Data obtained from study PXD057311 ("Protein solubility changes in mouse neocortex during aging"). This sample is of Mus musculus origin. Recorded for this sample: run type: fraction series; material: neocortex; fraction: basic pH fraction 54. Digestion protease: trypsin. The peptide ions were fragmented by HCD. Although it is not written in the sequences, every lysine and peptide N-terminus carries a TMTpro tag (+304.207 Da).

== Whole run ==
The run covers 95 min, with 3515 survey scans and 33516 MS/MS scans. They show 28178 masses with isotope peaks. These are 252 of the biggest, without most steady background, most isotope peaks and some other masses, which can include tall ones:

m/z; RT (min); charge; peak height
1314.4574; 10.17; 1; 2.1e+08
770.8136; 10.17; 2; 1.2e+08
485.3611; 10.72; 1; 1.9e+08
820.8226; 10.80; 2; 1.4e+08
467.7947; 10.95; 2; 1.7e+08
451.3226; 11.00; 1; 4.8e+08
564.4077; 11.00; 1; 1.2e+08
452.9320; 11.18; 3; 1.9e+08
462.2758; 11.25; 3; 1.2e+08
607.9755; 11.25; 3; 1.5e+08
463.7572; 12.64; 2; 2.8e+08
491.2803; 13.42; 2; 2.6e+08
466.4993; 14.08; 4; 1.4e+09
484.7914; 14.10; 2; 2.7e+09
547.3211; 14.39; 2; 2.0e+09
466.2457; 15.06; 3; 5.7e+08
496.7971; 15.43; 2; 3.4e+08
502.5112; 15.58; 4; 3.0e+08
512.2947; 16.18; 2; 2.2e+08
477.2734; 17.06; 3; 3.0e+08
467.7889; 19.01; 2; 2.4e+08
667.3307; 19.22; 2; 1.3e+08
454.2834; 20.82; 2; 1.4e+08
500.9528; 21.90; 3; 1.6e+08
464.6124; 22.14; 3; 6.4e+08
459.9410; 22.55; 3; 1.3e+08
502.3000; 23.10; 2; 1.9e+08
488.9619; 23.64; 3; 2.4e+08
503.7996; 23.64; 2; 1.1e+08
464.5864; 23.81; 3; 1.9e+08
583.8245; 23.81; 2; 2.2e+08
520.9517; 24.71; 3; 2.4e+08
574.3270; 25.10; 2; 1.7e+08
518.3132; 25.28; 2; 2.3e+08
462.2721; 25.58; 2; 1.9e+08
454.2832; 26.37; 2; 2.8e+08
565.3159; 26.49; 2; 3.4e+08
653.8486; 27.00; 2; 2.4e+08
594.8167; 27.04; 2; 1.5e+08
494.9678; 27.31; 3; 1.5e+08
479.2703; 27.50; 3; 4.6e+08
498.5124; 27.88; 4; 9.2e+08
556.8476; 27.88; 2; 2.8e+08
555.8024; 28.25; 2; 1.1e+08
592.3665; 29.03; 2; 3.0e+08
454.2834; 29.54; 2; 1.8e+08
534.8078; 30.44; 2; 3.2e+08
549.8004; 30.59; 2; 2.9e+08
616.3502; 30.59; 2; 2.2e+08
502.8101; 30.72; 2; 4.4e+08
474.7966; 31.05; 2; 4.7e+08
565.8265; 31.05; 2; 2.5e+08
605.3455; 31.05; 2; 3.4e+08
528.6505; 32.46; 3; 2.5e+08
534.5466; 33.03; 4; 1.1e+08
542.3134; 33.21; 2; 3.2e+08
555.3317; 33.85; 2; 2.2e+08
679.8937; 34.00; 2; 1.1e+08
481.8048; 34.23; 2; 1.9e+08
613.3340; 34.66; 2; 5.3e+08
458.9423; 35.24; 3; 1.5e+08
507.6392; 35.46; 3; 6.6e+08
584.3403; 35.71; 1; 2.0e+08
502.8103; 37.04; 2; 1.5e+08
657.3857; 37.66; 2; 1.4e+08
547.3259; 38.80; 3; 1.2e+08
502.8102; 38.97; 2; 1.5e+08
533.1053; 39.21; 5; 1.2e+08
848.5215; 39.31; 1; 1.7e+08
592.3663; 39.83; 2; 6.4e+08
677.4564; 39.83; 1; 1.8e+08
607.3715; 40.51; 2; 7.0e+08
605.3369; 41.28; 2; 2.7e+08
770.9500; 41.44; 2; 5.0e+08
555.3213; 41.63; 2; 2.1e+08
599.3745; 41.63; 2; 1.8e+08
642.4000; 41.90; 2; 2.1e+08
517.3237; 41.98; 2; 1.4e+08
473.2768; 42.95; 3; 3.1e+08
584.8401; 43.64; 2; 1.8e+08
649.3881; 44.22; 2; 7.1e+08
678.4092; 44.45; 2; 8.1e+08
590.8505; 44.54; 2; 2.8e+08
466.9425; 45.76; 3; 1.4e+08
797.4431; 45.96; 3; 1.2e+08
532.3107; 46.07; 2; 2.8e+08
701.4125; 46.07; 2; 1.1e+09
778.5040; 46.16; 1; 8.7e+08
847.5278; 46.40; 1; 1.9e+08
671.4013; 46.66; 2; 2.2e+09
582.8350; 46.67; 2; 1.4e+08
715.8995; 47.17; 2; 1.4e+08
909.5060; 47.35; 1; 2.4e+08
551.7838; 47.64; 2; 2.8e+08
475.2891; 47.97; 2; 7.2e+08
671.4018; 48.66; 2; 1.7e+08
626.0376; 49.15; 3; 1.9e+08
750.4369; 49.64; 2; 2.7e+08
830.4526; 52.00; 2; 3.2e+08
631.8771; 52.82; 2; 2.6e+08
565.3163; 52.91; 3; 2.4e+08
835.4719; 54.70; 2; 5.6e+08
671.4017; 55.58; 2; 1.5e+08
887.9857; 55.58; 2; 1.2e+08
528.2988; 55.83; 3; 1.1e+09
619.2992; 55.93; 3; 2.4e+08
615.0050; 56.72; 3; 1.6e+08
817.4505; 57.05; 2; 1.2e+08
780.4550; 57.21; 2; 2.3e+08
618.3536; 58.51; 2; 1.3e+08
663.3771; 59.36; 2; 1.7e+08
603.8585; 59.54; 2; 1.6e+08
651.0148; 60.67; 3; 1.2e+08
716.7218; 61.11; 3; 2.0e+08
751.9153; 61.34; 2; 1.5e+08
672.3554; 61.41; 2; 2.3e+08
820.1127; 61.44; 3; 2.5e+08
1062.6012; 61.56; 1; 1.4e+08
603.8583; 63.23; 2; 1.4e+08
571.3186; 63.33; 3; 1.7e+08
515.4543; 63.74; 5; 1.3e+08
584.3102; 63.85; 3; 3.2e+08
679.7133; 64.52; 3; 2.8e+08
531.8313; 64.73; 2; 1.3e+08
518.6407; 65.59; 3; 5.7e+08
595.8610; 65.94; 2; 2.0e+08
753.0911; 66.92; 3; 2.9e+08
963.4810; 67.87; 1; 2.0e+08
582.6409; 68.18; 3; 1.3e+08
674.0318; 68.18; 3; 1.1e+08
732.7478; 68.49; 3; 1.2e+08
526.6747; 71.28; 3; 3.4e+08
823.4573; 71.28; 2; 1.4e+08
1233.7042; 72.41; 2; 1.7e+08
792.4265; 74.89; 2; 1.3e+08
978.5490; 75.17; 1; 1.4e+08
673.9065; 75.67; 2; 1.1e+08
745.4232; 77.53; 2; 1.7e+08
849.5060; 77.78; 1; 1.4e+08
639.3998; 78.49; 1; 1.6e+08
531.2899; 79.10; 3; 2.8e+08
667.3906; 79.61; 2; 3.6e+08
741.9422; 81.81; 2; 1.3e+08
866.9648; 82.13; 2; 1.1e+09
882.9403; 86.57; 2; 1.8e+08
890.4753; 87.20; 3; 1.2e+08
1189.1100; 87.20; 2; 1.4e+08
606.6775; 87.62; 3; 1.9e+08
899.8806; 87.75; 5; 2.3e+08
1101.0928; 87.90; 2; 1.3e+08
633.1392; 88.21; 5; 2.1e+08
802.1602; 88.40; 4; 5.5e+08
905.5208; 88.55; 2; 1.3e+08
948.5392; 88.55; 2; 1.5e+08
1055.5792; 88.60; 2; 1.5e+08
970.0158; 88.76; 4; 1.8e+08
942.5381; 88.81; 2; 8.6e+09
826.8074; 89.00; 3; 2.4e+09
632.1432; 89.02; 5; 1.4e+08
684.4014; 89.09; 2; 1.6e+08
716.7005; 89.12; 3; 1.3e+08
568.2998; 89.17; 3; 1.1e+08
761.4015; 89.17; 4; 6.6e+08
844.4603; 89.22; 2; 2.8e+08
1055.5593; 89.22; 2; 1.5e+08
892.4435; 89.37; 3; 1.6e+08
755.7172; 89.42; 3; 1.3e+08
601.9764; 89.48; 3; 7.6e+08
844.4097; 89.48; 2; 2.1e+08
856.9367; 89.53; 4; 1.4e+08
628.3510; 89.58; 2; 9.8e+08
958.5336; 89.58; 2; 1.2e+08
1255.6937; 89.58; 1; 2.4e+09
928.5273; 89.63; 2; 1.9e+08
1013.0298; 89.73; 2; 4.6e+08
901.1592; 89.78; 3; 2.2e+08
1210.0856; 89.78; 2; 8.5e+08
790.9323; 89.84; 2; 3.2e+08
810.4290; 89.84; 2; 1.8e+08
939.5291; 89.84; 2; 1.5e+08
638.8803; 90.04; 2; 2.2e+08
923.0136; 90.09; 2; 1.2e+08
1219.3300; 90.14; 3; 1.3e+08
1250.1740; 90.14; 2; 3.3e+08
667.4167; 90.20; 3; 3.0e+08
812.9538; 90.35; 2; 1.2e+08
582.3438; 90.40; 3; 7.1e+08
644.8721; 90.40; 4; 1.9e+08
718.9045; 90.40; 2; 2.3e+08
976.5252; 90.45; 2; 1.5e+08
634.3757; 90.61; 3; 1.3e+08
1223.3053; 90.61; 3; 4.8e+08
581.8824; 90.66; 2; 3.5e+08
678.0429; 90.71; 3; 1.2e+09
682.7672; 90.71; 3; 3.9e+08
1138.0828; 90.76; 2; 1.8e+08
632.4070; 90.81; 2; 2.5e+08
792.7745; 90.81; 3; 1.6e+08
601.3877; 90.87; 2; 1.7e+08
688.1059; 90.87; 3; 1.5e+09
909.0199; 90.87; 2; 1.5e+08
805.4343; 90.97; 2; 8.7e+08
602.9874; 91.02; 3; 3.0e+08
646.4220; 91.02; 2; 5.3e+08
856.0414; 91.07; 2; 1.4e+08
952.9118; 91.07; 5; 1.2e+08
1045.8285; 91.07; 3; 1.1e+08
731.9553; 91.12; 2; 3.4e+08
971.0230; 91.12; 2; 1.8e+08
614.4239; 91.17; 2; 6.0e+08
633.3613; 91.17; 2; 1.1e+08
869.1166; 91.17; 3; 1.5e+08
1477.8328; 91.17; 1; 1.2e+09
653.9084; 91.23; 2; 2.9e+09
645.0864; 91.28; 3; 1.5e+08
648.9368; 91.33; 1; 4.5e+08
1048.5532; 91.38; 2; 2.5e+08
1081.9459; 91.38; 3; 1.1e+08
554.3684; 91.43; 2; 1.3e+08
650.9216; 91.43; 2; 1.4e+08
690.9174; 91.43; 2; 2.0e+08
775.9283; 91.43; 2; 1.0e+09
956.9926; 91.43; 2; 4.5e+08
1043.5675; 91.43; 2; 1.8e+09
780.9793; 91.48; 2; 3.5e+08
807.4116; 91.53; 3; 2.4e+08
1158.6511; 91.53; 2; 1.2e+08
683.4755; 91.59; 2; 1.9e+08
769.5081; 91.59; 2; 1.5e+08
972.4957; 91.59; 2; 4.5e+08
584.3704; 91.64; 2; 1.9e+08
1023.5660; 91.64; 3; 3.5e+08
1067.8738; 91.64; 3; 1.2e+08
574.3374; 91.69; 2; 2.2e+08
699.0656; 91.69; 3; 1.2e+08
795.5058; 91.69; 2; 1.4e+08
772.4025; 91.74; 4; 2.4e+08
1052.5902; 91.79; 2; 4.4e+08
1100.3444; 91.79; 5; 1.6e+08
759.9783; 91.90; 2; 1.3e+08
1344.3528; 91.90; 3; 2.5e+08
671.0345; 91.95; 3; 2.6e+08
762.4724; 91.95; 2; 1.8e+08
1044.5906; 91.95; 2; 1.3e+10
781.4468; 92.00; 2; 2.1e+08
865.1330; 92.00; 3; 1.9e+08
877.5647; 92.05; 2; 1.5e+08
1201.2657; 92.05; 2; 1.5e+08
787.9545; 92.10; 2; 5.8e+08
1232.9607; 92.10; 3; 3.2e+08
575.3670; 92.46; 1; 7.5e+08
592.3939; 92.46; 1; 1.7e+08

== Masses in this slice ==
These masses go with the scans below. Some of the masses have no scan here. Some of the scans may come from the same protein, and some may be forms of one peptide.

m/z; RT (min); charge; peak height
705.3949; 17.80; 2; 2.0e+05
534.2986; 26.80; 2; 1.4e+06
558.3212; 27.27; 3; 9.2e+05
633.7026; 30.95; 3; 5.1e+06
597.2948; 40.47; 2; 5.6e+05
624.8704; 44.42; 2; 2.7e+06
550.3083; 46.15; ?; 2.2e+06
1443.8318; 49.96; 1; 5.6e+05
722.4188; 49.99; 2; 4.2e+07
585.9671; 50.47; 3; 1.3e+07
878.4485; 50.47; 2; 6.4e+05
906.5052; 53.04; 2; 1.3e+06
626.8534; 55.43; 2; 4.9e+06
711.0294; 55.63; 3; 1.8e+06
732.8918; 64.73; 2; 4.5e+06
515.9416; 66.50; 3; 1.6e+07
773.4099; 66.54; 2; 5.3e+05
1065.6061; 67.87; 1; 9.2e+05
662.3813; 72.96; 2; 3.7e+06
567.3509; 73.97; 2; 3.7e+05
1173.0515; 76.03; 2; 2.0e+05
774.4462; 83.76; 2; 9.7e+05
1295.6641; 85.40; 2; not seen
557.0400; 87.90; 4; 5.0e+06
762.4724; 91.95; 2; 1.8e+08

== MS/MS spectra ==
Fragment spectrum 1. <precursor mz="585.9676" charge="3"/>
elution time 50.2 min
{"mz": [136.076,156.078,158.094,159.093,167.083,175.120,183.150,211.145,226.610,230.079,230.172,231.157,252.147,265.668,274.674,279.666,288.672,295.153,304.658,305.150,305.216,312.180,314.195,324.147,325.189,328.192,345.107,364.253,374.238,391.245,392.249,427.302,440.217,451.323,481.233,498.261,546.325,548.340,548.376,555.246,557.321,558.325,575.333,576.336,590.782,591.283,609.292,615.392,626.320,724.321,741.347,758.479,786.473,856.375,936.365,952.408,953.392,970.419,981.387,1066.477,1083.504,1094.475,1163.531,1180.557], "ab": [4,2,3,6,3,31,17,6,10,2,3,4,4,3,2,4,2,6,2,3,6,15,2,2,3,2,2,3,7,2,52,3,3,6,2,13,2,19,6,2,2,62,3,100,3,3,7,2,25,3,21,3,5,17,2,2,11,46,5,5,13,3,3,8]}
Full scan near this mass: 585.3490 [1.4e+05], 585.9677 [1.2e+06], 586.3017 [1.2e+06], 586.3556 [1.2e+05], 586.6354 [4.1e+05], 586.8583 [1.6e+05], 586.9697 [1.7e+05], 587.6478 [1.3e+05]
Matched peaks: 576.336 = b3; 558.325 = b3-H2O; 392.249 = b1; 970.419 = y7; 175.120 = y1; 626.320 = y4; 741.347 = y5; 548.340 = a3; 856.375 = y6; 183.150 = PL-CO internal; 312.180 = y2; 498.261 = y3; 1083.504 = y8; 953.392 = y7-NH3; 1180.557 = y9; 609.292 = y4-NH3; 159.093 = Imm-W; 295.153 = y2-NH3; 211.145 = PL internal; 305.216 = cleaved tag; 786.473 = b5; 1066.477 = y8-NH3; 325.189 = PLN internal; 364.253 = a1; 591.283 = y9++ 13C; 758.479 = a5; 158.094 = y1-NH3; 590.782 = y9++; 724.321 = y5-NH3; 1163.531 = y9-NH3; 440.217 = PLND internal; 305.150 = y4-NH3++; 230.079 = ND internal; 481.233 = y3-NH3; 952.408 = y7-H2O; 555.246 = PLNDD internal; 345.107 = NDD internal; 324.147 = WH internal
Plausible peptides: {"SPSPLNDDQWHR": "99%"}

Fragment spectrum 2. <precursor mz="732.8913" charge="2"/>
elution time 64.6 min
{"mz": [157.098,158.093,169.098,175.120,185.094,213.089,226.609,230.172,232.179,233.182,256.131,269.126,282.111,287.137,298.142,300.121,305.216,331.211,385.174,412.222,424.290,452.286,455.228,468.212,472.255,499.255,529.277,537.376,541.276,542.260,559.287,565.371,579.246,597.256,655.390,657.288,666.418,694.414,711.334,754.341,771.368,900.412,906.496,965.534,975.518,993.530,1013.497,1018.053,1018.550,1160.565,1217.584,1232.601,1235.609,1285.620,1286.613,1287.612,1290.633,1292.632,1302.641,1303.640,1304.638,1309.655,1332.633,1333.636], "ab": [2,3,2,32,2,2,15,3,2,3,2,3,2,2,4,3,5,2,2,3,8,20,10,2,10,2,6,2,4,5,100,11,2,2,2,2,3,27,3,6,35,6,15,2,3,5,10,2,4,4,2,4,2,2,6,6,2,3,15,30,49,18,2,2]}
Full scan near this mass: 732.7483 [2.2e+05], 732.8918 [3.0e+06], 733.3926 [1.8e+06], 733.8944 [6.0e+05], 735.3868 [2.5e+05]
Matched peaks: 559.287 = y5; 771.368 = y7; 175.120 = y1; 694.414 = b3; 452.286 = b1; 906.496 = b5; 565.371 = b2; 472.255 = y4; 455.228 = y4-NH3; 1013.497 = y9; 424.290 = a1; 900.412 = y8; 754.341 = y7-NH3; 305.216 = cleaved tag; 993.530 = b6; 542.260 = y5-NH3; 541.276 = y5-H2O; 298.142 = PAE internal; 300.121 = PDS internal; 158.093 = y1-NH3; 666.418 = a3; 975.518 = b6-H2O; 657.288 = y6-NH3; 169.098 = PA internal; 537.376 = a2; 468.212 = PDSPA internal; 597.256 = PDSPAE internal; 385.174 = SPAE internal; 282.111 = PDS-H2O internal; 185.094 = SP internal; 287.137 = y2-NH3; 157.098 = SP-CO internal; 213.089 = PD internal; 965.534 = a6; 256.131 = SPA internal
Plausible peptides: {"FIEPDSPAER": "99%"}

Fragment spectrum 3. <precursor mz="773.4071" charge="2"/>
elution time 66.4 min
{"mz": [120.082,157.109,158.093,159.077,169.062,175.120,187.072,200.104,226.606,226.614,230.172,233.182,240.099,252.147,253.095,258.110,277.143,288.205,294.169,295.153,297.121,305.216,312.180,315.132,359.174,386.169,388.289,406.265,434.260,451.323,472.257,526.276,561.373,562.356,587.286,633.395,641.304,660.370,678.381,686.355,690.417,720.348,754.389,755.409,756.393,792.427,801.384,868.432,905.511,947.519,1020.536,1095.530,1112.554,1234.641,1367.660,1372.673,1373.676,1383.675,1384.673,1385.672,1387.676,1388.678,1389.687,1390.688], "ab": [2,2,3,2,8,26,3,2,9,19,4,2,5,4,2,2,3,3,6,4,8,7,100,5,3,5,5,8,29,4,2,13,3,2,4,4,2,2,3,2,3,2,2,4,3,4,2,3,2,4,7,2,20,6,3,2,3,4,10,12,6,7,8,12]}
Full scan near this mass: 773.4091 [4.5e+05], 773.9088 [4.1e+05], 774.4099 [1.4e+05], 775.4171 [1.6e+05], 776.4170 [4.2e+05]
Matched peaks: 312.180 = y2; 434.260 = b1; 175.120 = y1; 1112.554 = y9; 526.276 = y4; 406.265 = a1; 305.216 = cleaved tag; 1020.536 = b6; 294.169 = y2-H2O; 1234.641 = b8; 295.153 = y2-NH3; 792.427 = b4; 587.286 = PFNID internal; 678.381 = b3; 359.174 = PFN internal; 158.093 = y1-NH3; 868.432 = y7; 1095.530 = y9-NH3; 253.095 = DH internal; 660.370 = b3-H2O; 641.304 = y5; 905.511 = b5; 157.109 = y1-H2O; 472.257 = PFNI internal; 754.389 = y6; 120.082 = Imm-F; 686.355 = b9++
Plausible peptides: {"EPFNIDVDHR": "99%"}

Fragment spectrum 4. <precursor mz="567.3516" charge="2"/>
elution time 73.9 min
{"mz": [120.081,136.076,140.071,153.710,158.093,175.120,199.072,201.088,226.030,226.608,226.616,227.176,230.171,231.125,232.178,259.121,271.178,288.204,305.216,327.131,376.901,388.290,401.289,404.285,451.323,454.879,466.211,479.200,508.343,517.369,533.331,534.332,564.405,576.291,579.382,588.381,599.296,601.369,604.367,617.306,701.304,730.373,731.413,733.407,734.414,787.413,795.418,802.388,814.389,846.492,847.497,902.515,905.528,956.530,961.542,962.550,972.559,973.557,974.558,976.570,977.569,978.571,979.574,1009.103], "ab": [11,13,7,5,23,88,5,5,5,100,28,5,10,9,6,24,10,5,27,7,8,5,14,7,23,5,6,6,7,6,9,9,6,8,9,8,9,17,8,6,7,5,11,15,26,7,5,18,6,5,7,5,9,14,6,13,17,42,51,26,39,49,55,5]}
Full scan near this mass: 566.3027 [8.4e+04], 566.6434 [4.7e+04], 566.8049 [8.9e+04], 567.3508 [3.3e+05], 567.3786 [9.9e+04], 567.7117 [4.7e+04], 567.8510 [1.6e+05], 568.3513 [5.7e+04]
Matched peaks: 175.120 = y1; 305.216 = cleaved tag; 158.093 = y1-NH3; 601.369 = y5; 733.407 = b4; 401.289 = y3; 271.178 = y2-NH3; 533.331 = b2; 604.367 = b3; 404.285 = b1; 846.492 = b5; 288.204 = y2
Plausible peptides: {"VEAELLR": "99%"}

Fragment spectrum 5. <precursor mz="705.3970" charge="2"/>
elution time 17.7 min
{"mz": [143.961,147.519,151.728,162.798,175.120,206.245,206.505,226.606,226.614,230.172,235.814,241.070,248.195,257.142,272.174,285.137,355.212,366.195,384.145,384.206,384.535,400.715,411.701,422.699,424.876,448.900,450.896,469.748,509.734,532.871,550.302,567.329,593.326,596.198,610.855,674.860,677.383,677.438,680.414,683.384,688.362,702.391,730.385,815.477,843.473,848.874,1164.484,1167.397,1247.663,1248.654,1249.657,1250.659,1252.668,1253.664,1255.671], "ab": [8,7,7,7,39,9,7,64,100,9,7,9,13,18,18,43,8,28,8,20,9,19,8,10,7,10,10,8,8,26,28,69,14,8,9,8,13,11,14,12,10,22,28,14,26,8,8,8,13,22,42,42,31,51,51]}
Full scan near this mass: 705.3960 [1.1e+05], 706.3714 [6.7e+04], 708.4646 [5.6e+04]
Matched peaks: 567.329 = y5; 175.120 = y1; 730.385 = b4; 550.302 = y5-NH3; 843.473 = b5; 702.391 = a4; 272.174 = y2; 593.326 = b3; 815.477 = a5; 680.414 = y6; 355.212 = y3-H2O
Plausible peptides: {"SSNHLPPTPR": "98%"}

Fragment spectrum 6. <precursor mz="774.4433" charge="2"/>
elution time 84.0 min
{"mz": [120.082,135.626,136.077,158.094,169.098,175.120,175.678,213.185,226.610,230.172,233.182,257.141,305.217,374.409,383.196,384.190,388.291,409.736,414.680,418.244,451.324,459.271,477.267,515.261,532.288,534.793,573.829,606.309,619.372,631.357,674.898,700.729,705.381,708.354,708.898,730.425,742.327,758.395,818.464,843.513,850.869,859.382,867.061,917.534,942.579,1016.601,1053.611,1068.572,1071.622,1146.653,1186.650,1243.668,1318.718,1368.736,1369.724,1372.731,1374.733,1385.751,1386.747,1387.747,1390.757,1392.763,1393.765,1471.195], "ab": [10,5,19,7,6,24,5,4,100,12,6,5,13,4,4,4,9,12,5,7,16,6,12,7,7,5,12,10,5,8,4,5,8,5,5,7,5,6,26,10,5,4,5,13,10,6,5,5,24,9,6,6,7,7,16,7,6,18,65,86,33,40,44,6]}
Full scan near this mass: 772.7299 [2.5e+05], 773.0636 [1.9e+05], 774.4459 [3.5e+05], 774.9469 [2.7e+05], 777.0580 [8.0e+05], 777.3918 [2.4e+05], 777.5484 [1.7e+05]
Matched peaks: 818.464 = b5; 1071.622 = y10; 175.120 = y1; 917.534 = b6; 305.217 = cleaved tag; 477.267 = b2; 942.579 = y9; 606.309 = b3; 843.513 = y8; 631.357 = y6; 705.381 = b4; 532.288 = y5; 418.244 = y4; 730.425 = y7; 515.261 = y5-NH3; 158.094 = y1-NH3; 1016.601 = b7; 1186.650 = y11; 1053.611 = y10-H2O
Plausible peptides: {"GDEVLVVNVSGR": "99%"}

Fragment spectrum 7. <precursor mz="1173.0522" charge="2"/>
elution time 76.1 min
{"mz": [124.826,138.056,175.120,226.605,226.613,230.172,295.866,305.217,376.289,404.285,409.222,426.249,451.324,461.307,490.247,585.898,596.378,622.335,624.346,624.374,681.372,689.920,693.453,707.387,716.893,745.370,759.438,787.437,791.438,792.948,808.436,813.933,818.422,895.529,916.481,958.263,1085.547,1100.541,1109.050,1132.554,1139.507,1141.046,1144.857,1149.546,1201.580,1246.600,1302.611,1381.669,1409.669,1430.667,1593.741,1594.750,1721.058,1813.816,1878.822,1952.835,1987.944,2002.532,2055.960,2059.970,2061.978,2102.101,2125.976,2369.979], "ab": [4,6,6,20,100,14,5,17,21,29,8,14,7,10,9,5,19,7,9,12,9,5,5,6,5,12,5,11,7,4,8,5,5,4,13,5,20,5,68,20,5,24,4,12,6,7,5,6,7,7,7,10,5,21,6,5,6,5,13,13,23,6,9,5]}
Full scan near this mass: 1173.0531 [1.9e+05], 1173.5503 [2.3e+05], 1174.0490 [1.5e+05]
Matched peaks: 404.285 = b1; 1141.046 = precursor-CH4SO++; 376.289 = a1; 1132.554 = b7; 596.378 = a3; 305.217 = cleaved tag; 426.249 = y4-CH4SO; 916.481 = b5; 624.374 = b3; 1149.546 = y10-CH4SO; 787.437 = b4; 461.307 = b2; 1594.750 = b11-CH4SO 13C; 490.247 = y4; 624.346 = y6-CH4SO; 1409.669 = b9; 1593.741 = b11-CH4SO; 1246.600 = b8; 175.120 = y1; 1381.669 = a9; 759.438 = a4
Plausible peptides: {"VGYYETDNYTM[Oxidation]PTPAM[Oxidation]R": "99%"}

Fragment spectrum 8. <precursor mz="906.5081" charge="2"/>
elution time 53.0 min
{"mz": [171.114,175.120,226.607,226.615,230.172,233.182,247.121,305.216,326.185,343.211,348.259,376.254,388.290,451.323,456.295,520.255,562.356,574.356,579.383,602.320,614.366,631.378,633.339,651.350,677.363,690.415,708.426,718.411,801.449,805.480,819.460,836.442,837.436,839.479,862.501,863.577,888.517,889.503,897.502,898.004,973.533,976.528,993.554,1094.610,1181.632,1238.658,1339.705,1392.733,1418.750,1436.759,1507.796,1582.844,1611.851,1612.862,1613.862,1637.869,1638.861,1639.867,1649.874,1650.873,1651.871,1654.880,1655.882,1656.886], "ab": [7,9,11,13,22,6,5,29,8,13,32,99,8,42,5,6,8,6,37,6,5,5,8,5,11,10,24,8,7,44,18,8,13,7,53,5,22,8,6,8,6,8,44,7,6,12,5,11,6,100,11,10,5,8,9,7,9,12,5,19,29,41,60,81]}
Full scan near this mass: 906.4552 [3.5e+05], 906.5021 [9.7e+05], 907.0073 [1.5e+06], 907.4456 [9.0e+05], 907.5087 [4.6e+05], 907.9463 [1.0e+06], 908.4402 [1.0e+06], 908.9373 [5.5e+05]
Matched peaks: 1436.759 = y15; 376.254 = b1; 993.554 = y10; 348.259 = a1; 305.216 = cleaved tag; 819.460 = b6; 343.211 = y3; 1238.658 = y13; 690.415 = a5; 175.120 = y1; 898.004 = precursor-H2O++ 13C; 718.411 = b5; 976.528 = y10-NH3; 326.185 = y3-NH3; 1094.610 = y11; 801.449 = b6-H2O; 839.479 = y8; 1418.750 = y15-H2O; 1181.632 = y12; 897.502 = precursor-H2O++; 574.356 = b3; 973.533 = b8; 1339.705 = y14; 456.295 = y4; 631.378 = b4; 614.366 = y6
Plausible peptides: {"APTGSTPGPQGTLPAR": "99%"}

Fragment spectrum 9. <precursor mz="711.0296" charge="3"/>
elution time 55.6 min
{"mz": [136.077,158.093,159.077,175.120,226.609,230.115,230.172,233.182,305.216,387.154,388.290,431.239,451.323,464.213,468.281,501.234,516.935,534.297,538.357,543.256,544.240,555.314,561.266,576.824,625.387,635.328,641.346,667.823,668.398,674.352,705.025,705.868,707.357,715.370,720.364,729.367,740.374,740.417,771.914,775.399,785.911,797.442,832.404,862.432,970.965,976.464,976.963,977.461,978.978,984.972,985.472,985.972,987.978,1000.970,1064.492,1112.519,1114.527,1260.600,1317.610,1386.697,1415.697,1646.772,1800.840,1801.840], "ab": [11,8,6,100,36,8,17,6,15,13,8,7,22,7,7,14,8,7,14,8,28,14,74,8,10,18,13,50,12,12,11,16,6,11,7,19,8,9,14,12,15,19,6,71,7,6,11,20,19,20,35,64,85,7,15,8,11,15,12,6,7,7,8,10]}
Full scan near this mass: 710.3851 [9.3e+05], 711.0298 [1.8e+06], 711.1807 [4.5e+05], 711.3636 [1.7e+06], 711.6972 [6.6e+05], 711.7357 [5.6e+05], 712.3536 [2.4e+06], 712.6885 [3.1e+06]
Matched peaks: 175.120 = y1; 561.266 = y5; 862.432 = y8; 667.823 = y13++; 544.240 = y5-NH3; 977.461 = y9; 797.442 = b4; 729.367 = b11++; 978.978 = b16++; 635.328 = b9++; 1064.492 = y10; 785.911 = b12++; 1260.600 = y12-NH3; 305.216 = cleaved tag; 555.314 = b2; 387.154 = PSSD internal; 674.352 = y6; 668.398 = b3; 775.399 = y7; 1317.610 = y13-NH3; 136.077 = Imm-Y; 705.025 = precursor-H2O+++; 158.093 = y1-NH3; 543.256 = y5-H2O; 534.297 = b7++; 1646.772 = y16-NH3; 468.281 = b1; 720.364 = b11-H2O++; 464.213 = y4; 832.404 = y16++
Plausible peptides: {"YSLEGGRSDSTIPSSDR": "99%"}

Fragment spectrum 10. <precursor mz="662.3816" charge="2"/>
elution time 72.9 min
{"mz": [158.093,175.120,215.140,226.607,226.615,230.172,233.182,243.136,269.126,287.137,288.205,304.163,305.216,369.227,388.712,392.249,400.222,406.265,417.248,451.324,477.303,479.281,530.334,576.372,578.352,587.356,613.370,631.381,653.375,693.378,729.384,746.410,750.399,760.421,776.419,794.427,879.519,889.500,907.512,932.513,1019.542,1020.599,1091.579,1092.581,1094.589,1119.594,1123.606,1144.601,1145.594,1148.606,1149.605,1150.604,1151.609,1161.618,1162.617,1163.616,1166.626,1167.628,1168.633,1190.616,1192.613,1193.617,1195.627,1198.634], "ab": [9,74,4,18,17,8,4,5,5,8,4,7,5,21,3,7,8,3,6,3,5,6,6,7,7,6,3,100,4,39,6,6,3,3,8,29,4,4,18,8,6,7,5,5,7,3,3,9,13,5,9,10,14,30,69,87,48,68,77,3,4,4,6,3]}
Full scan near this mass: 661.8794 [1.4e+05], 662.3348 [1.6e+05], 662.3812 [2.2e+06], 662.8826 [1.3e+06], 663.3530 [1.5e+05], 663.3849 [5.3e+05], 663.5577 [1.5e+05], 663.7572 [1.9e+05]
Matched peaks: 631.381 = y5; 175.120 = y1; 693.378 = b4; 794.427 = b5; 907.512 = b6; 158.093 = y1-NH3; 932.513 = y8; 400.222 = y3-NH3; 287.137 = y2-NH3; 776.419 = b5-H2O; 578.352 = b3; 1020.599 = b7; 304.163 = y2; 392.249 = b1; 479.281 = b2; 417.248 = y3; 746.410 = y6; 729.384 = y6-NH3; 530.334 = y4; 305.216 = cleaved tag; 653.375 = precursor-H2O++; 879.519 = a6; 889.500 = b6-H2O; 613.370 = y5-H2O
Plausible peptides: {"SSVDTLLER": "99%"}

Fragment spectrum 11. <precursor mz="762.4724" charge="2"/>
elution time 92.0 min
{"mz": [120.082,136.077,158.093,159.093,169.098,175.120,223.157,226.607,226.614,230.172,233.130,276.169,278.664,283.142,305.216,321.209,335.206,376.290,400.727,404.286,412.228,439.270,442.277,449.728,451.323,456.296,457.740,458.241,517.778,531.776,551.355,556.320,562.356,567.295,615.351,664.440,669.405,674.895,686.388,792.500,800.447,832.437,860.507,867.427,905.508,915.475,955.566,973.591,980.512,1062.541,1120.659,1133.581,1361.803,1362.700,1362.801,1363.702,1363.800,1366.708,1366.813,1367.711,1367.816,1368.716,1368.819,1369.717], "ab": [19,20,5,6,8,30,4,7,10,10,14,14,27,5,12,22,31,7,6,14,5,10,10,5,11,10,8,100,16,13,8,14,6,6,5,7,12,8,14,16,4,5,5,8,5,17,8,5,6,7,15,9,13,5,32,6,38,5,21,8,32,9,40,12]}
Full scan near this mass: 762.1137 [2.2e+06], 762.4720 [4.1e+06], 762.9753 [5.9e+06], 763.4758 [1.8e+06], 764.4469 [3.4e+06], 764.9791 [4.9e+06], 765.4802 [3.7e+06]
Matched peaks: 175.120 = y1; 136.077 = Imm-Y; 120.082 = Imm-F; 792.500 = b4; 1120.659 = y9; 404.286 = b1; 305.216 = cleaved tag; 456.296 = y4; 439.270 = y4-NH3; 955.566 = b5; 551.355 = b2; 664.440 = b3; 376.290 = a1; 973.591 = y8; 860.507 = y7; 158.093 = y1-NH3
Plausible peptides: {"VFLQYLPAIR": "99%"}

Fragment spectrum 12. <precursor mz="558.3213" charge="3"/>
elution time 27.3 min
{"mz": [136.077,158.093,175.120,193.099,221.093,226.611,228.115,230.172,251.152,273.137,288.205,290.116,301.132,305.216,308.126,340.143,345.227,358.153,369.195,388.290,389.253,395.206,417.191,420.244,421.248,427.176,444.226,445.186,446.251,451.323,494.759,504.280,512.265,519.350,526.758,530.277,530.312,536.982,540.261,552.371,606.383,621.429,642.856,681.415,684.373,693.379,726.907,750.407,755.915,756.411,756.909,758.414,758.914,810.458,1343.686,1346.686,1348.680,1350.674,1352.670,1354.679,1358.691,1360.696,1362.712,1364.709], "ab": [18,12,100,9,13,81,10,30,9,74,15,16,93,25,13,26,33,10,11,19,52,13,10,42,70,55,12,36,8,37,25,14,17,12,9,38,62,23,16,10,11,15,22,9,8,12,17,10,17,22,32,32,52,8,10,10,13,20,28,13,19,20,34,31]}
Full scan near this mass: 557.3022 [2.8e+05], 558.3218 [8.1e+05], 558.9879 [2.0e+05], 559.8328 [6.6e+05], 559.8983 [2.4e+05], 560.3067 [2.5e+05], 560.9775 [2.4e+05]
Matched peaks: 175.120 = y1; 389.253 = y3; 420.244 = b1; 305.216 = cleaved tag; 642.856 = b6++; 288.205 = y2; 504.280 = y4; 693.379 = b7++; 158.093 = y1-NH3; 684.373 = b7-H2O++
Plausible peptides: {"DKTSEDTIR": "99%"}

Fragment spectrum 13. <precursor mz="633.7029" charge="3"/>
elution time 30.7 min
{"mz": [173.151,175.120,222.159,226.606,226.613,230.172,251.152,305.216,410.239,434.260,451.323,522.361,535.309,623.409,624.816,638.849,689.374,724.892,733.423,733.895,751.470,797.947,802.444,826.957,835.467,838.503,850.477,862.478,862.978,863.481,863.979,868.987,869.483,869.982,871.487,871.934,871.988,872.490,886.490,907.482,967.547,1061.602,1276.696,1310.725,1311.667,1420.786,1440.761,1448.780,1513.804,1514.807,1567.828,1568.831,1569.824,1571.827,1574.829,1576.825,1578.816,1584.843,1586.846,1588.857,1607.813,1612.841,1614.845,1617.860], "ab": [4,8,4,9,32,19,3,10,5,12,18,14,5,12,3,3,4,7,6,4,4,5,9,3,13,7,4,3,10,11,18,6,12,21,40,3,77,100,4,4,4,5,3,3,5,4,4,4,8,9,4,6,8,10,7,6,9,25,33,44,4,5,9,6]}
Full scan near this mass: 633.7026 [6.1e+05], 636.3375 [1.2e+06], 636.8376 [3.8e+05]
Matched peaks: 451.323 = y1; 522.361 = y2; 434.260 = b1; 623.409 = y3; 305.216 = cleaved tag; 802.444 = b4-NH3; 838.503 = y5; 724.892 = b10++; 733.423 = y10++; 410.239 = b4++; 1061.602 = b6; 535.309 = b2; 967.547 = y6; 751.470 = y4; 689.374 = b9++; 1448.780 = b10; 1420.786 = a10; 638.849 = b8++; 1276.696 = b8
Plausible peptides: {"ETQRIESQTAK": "99%"}

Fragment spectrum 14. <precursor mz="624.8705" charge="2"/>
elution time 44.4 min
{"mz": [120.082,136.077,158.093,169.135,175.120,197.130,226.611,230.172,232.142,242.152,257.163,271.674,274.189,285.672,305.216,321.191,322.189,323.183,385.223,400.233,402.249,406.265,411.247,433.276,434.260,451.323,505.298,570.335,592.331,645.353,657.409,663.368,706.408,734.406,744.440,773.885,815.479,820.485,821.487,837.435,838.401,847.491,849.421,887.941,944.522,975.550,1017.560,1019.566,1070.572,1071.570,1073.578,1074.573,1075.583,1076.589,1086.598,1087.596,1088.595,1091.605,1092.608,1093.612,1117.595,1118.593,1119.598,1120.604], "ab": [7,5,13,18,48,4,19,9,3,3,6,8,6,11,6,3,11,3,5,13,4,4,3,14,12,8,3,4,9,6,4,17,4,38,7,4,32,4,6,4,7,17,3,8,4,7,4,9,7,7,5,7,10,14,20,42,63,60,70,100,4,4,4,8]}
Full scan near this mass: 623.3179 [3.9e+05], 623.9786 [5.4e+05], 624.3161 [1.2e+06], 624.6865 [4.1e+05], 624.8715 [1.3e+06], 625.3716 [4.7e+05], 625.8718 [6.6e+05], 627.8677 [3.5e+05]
Matched peaks: 175.120 = y1; 734.406 = b5; 815.479 = y8; 663.368 = b4; 847.491 = b6; 158.093 = y1-NH3; 434.260 = b1; 592.331 = b3; 975.550 = b7; 744.440 = y7; 305.216 = cleaved tag; 645.353 = b4-H2O; 274.189 = y2; 257.163 = y2-NH3; 385.223 = y3-NH3; 657.409 = y6; 406.265 = a1; 402.249 = y3; 706.408 = a5; 505.298 = b2
Plausible peptides: {"EASAALQVR": "99%"}

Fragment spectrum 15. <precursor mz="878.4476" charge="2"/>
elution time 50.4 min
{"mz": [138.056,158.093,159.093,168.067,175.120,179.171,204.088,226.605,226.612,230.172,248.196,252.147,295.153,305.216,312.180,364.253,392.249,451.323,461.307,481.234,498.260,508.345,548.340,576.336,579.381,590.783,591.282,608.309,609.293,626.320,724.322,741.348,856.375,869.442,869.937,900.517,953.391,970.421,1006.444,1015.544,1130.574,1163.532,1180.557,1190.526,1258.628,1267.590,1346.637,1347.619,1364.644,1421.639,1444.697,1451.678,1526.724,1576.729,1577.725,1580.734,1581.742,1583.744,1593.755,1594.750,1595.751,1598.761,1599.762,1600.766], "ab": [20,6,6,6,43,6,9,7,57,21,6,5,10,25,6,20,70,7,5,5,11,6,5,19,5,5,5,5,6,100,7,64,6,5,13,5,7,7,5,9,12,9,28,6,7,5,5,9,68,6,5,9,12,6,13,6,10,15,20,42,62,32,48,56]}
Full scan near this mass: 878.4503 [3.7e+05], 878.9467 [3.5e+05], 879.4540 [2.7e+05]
The same neutral mass as scan 1, in a different charge state and at about the same time. The peaks in common include that scan's y2, y3, y4, y5, y6, y7, y9 and y9++.
Matched peaks: 626.320 = y4; 392.249 = b1; 1364.644 = y11; 741.348 = y5; 175.120 = y1; 1180.557 = y9; 305.216 = cleaved tag; 364.253 = a1; 576.336 = b3; 869.937 = precursor-NH3++; 1130.574 = b8; 498.260 = y3; 295.153 = y2-NH3; 1347.619 = y11-NH3; 1015.544 = b7; 1163.532 = y9-NH3; 970.421 = y7; 953.391 = y7-NH3; 1258.628 = b9; 724.322 = y5-NH3; 609.293 = y4-NH3; 158.093 = y1-NH3; 856.375 = y6; 159.093 = Imm-W; 312.180 = y2; 1267.590 = y10; 1346.637 = y11-H2O; 869.442 = precursor-H2O++; 608.309 = y4-H2O; 591.282 = y9++ 13C; 461.307 = a2; 590.783 = y9++; 481.234 = y3-NH3; 900.517 = b6; 548.340 = a3
Plausible peptides: {"SPSPLNDDQWHR": "99%"}

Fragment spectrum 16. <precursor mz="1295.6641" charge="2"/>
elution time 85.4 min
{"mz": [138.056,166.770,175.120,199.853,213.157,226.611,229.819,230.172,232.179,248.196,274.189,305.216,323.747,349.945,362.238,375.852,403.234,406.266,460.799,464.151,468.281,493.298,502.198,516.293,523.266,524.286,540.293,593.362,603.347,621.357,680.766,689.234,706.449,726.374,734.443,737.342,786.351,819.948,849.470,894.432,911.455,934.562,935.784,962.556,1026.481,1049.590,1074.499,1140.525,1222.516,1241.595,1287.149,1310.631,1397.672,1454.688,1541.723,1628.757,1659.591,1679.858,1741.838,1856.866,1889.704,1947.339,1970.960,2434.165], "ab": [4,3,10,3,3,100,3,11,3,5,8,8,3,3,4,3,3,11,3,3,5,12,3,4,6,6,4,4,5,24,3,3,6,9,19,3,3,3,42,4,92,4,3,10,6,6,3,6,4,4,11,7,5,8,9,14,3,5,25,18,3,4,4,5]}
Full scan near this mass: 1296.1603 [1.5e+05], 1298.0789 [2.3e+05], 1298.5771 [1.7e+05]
Matched peaks: 911.455 = y7; 849.470 = b5; 1741.838 = y16; 621.357 = b3; 734.443 = b4; 1856.866 = y17; 1628.757 = y15; 493.298 = b2; 406.266 = b1; 1287.149 = precursor-NH3++; 962.556 = b6; 175.120 = y1; 726.374 = y5; 1541.723 = y14; 274.189 = y2; 305.216 = cleaved tag; 1454.688 = y13; 1310.631 = y11; 1049.590 = b7; 523.266 = y4-NH3; 706.449 = a4; 1140.525 = y9; 1026.481 = y8; 603.347 = b3-H2O; 1397.672 = y12; 1679.858 = b14; 593.362 = a3; 934.562 = a6; 540.293 = y4; 894.432 = y7-NH3; 403.234 = y3
Plausible peptides: {"TSQIDISSGSGLNDGQWHEVR": "90%"}

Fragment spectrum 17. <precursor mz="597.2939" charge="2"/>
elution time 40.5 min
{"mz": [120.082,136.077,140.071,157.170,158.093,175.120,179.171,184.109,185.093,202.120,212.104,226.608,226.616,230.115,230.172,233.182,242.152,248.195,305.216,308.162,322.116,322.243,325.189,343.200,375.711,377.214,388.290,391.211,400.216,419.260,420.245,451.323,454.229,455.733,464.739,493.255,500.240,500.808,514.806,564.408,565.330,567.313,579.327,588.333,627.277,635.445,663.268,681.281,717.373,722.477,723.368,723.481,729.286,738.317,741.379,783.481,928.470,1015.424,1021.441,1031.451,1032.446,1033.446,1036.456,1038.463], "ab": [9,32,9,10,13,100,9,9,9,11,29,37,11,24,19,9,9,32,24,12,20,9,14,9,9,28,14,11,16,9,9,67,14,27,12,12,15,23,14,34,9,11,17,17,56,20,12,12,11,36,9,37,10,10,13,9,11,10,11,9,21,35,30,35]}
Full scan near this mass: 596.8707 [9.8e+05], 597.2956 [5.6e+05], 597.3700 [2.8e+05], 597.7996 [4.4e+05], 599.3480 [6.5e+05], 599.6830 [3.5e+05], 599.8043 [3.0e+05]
Matched peaks: 175.120 = y1; 627.277 = y5; 136.077 = Imm-Y; 305.216 = cleaved tag; 158.093 = y1-NH3; 741.379 = b4; 567.313 = b2; 723.368 = b4-H2O; 120.082 = Imm-F
Plausible peptides: {"FDSSYDR": "90%"}

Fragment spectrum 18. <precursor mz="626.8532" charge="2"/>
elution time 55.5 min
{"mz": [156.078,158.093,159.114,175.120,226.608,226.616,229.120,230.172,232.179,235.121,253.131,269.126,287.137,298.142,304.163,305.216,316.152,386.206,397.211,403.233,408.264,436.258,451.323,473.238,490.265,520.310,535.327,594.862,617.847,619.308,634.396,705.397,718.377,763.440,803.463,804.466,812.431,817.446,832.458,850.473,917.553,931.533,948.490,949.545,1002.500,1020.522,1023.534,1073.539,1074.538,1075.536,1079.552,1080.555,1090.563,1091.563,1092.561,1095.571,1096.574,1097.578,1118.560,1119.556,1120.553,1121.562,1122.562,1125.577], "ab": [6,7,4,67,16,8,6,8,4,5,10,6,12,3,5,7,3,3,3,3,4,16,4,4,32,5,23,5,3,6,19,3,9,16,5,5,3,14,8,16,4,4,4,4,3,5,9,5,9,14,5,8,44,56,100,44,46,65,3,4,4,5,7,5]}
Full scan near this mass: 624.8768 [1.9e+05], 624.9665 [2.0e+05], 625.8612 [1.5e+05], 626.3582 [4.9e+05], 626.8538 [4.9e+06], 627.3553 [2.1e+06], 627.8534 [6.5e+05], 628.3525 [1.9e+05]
Matched peaks: 175.120 = y1; 490.265 = y4; 535.327 = b2; 634.396 = b3; 763.440 = b4; 436.258 = b1; 850.473 = b5; 817.446 = y7; 287.137 = y2-NH3; 718.377 = y6; 832.458 = b5-H2O; 158.093 = y1-NH3; 305.216 = cleaved tag; 619.308 = y5; 304.163 = y2; 473.238 = y4-NH3; 408.264 = a1; 931.533 = b6-H2O; 949.545 = b6; 403.233 = y3; 386.206 = y3-NH3; 617.847 = precursor-H2O++; 298.142 = VES-H2O internal; 316.152 = VES internal
Plausible peptides: {"MVVESVER": "99%"}

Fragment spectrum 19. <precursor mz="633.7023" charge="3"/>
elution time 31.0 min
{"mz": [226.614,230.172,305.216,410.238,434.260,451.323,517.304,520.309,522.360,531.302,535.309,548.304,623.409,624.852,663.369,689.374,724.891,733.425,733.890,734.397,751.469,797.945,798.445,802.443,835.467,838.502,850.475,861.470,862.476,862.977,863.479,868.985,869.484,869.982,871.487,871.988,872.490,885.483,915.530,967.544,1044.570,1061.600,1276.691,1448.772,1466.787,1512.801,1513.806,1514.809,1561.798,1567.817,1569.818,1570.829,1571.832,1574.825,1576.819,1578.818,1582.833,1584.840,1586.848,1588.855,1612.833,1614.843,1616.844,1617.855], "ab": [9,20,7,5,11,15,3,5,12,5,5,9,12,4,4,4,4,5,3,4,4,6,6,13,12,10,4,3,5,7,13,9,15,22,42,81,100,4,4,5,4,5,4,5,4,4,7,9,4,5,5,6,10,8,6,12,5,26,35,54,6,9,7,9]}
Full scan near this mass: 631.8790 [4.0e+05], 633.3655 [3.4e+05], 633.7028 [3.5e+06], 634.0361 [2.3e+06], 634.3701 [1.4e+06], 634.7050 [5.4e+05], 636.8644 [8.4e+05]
Same precursor as scan 13 and at about the same time. Recurring here: that scan's b10++, y1, y2, y3, y4, y5, y6 and y10++.
Matched peaks: 451.323 = y1; 802.443 = b4-NH3; 623.409 = y3; 522.360 = y2; 434.260 = b1; 838.502 = y5; 305.216 = cleaved tag; 535.309 = b2; 1061.600 = b6; 1448.772 = b10; 967.544 = y6; 410.238 = b4++; 531.302 = b6++; 733.425 = y10++; 1276.691 = b8; 663.369 = b3; 724.891 = b10++; 915.530 = b5-NH3; 1044.570 = b6-NH3; 751.469 = y4; 689.374 = b9++
Plausible peptides: {"ETQRIESQTAK": "99%"}

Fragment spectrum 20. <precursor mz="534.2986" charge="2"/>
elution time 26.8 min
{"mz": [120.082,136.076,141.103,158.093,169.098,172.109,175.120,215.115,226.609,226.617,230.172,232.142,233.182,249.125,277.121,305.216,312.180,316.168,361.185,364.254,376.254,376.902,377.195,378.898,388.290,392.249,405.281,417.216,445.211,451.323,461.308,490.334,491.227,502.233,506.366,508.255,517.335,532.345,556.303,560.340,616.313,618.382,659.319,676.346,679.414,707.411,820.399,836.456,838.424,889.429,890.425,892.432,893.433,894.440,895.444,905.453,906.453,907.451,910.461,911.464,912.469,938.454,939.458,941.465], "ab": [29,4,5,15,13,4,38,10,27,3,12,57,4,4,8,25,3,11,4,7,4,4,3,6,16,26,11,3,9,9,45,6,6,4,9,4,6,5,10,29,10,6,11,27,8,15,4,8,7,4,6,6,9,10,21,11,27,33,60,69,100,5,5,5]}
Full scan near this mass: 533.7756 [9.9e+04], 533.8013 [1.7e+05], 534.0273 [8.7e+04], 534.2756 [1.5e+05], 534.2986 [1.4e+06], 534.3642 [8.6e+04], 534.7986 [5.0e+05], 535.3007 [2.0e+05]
Matched peaks: 232.142 = y2; 461.308 = a2; 175.120 = y1; 560.340 = b3; 120.082 = Imm-F; 676.346 = y6; 392.249 = b1; 305.216 = cleaved tag; 158.093 = y1-NH3; 707.411 = b4; 316.168 = PAF internal; 659.319 = y6-NH3; 215.115 = y2-NH3; 445.211 = PAFE internal; 679.414 = a4; 836.456 = b5; 364.254 = a1; 491.227 = y4-NH3; 532.345 = a3; 508.255 = y4; 361.185 = y3; 502.233 = PAFEG internal
Plausible peptides: {"SPAFEGR": "98%"}

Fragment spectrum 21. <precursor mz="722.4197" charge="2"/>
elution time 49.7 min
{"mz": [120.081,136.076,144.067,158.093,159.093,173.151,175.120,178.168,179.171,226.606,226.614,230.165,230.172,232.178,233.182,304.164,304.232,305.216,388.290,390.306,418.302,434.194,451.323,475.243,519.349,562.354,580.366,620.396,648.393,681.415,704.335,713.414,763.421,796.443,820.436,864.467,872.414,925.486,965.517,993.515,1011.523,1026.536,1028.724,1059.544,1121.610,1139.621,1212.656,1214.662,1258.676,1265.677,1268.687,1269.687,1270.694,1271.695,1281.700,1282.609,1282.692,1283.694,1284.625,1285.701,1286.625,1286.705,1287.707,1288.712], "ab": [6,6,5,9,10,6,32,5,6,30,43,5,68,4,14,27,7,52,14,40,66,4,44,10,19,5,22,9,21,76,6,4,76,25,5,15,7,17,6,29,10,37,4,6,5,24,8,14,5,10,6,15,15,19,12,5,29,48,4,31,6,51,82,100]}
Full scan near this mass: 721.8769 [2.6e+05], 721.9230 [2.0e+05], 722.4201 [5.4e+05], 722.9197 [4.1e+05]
Matched peaks: 681.415 = y3; 763.421 = b4; 418.302 = b1; 305.216 = cleaved tag; 451.323 = y1; 390.306 = a1; 1026.536 = y6; 993.515 = b6; 796.443 = y4; 580.366 = y2; 648.393 = b3; 519.349 = b2; 925.486 = y5; 864.467 = b5; 620.396 = a3; 965.517 = a6; 562.354 = y2-H2O; 713.414 = precursor-H2O++
Plausible peptides: {"LTEDTEK": "99%"}

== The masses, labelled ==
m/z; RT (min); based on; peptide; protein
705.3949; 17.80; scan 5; SSNHLPPTPR; Caskin1
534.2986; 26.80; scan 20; SPAFEGR; Dido1
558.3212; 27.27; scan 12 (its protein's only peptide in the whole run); DKTSEDTIR; Mrrf (rests on one peptide)
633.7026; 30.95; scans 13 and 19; ETQRIESQTAK; Ank2
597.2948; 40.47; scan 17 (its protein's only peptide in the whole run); FDSSYDR; Fkbp10 (or a close relative) (rests on one peptide)
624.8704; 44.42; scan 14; EASAALQVR; Caskin1
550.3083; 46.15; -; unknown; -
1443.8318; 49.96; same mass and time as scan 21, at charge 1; LTEDTEK; Ank2
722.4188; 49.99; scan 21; LTEDTEK; Ank2
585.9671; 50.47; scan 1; SPSPLNDDQWHR; Cntnap2
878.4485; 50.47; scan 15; SPSPLNDDQWHR; Cntnap2
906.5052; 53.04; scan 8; APTGSTPGPQGTLPAR; Dido1
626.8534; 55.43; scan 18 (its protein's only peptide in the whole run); MVVESVER; Nab2 (rests on one peptide)
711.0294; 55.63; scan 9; YSLEGGRSDSTIPSSDR; a variant or close relative of Ank2
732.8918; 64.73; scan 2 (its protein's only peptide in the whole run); FIEPDSPAER; Grip2 (rests on one peptide)
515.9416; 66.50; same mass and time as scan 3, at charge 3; EPFNIDVDHR; Cntnap2
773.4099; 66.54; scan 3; EPFNIDVDHR; Cntnap2
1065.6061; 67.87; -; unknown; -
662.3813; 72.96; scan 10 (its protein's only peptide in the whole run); SSVDTLLER; Hexd (rests on one peptide)
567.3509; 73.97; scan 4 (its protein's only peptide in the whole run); VEAELLR; Lrp12 (rests on one peptide)
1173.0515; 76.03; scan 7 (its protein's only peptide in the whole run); VGYYETDNYTM[Oxidation]PTPAM[Oxidation]R; Faah (rests on one peptide)
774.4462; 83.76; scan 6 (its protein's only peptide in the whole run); GDEVLVVNVSGR; Kcnd1 (rests on one peptide)
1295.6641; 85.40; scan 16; TSQIDISSGSGLNDGQWHEVR; Cntnap2
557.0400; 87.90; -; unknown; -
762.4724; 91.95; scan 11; VFLQYLPAIR; Gna13

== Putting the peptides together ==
- Scans 1, 3, 15 and 16: 3 peptides of Contactin-associated protein-like 2 (Cntnap2, Q9CPW0). These scans cover residues 442-462, 873-884 and 1097-1106 of its 1332 residues.
- Scans 5 and 14: 2 peptides of Caskin-1 (Caskin1, Q6P9K8). These scans cover residues 279-287 and 683-692 of its 1431 residues.
- Scans 8 and 20: 2 peptides of Death-inducer obliterator 1 (Dido1, Q8C9B9). These scans cover residues 1574-1589 and 2092-2098 of its 2256 residues.
- Scans 9, 13, 19 and 21: 3 peptides of Ankyrin-2 (Ank2, Q8C8R3) or of its close relatives.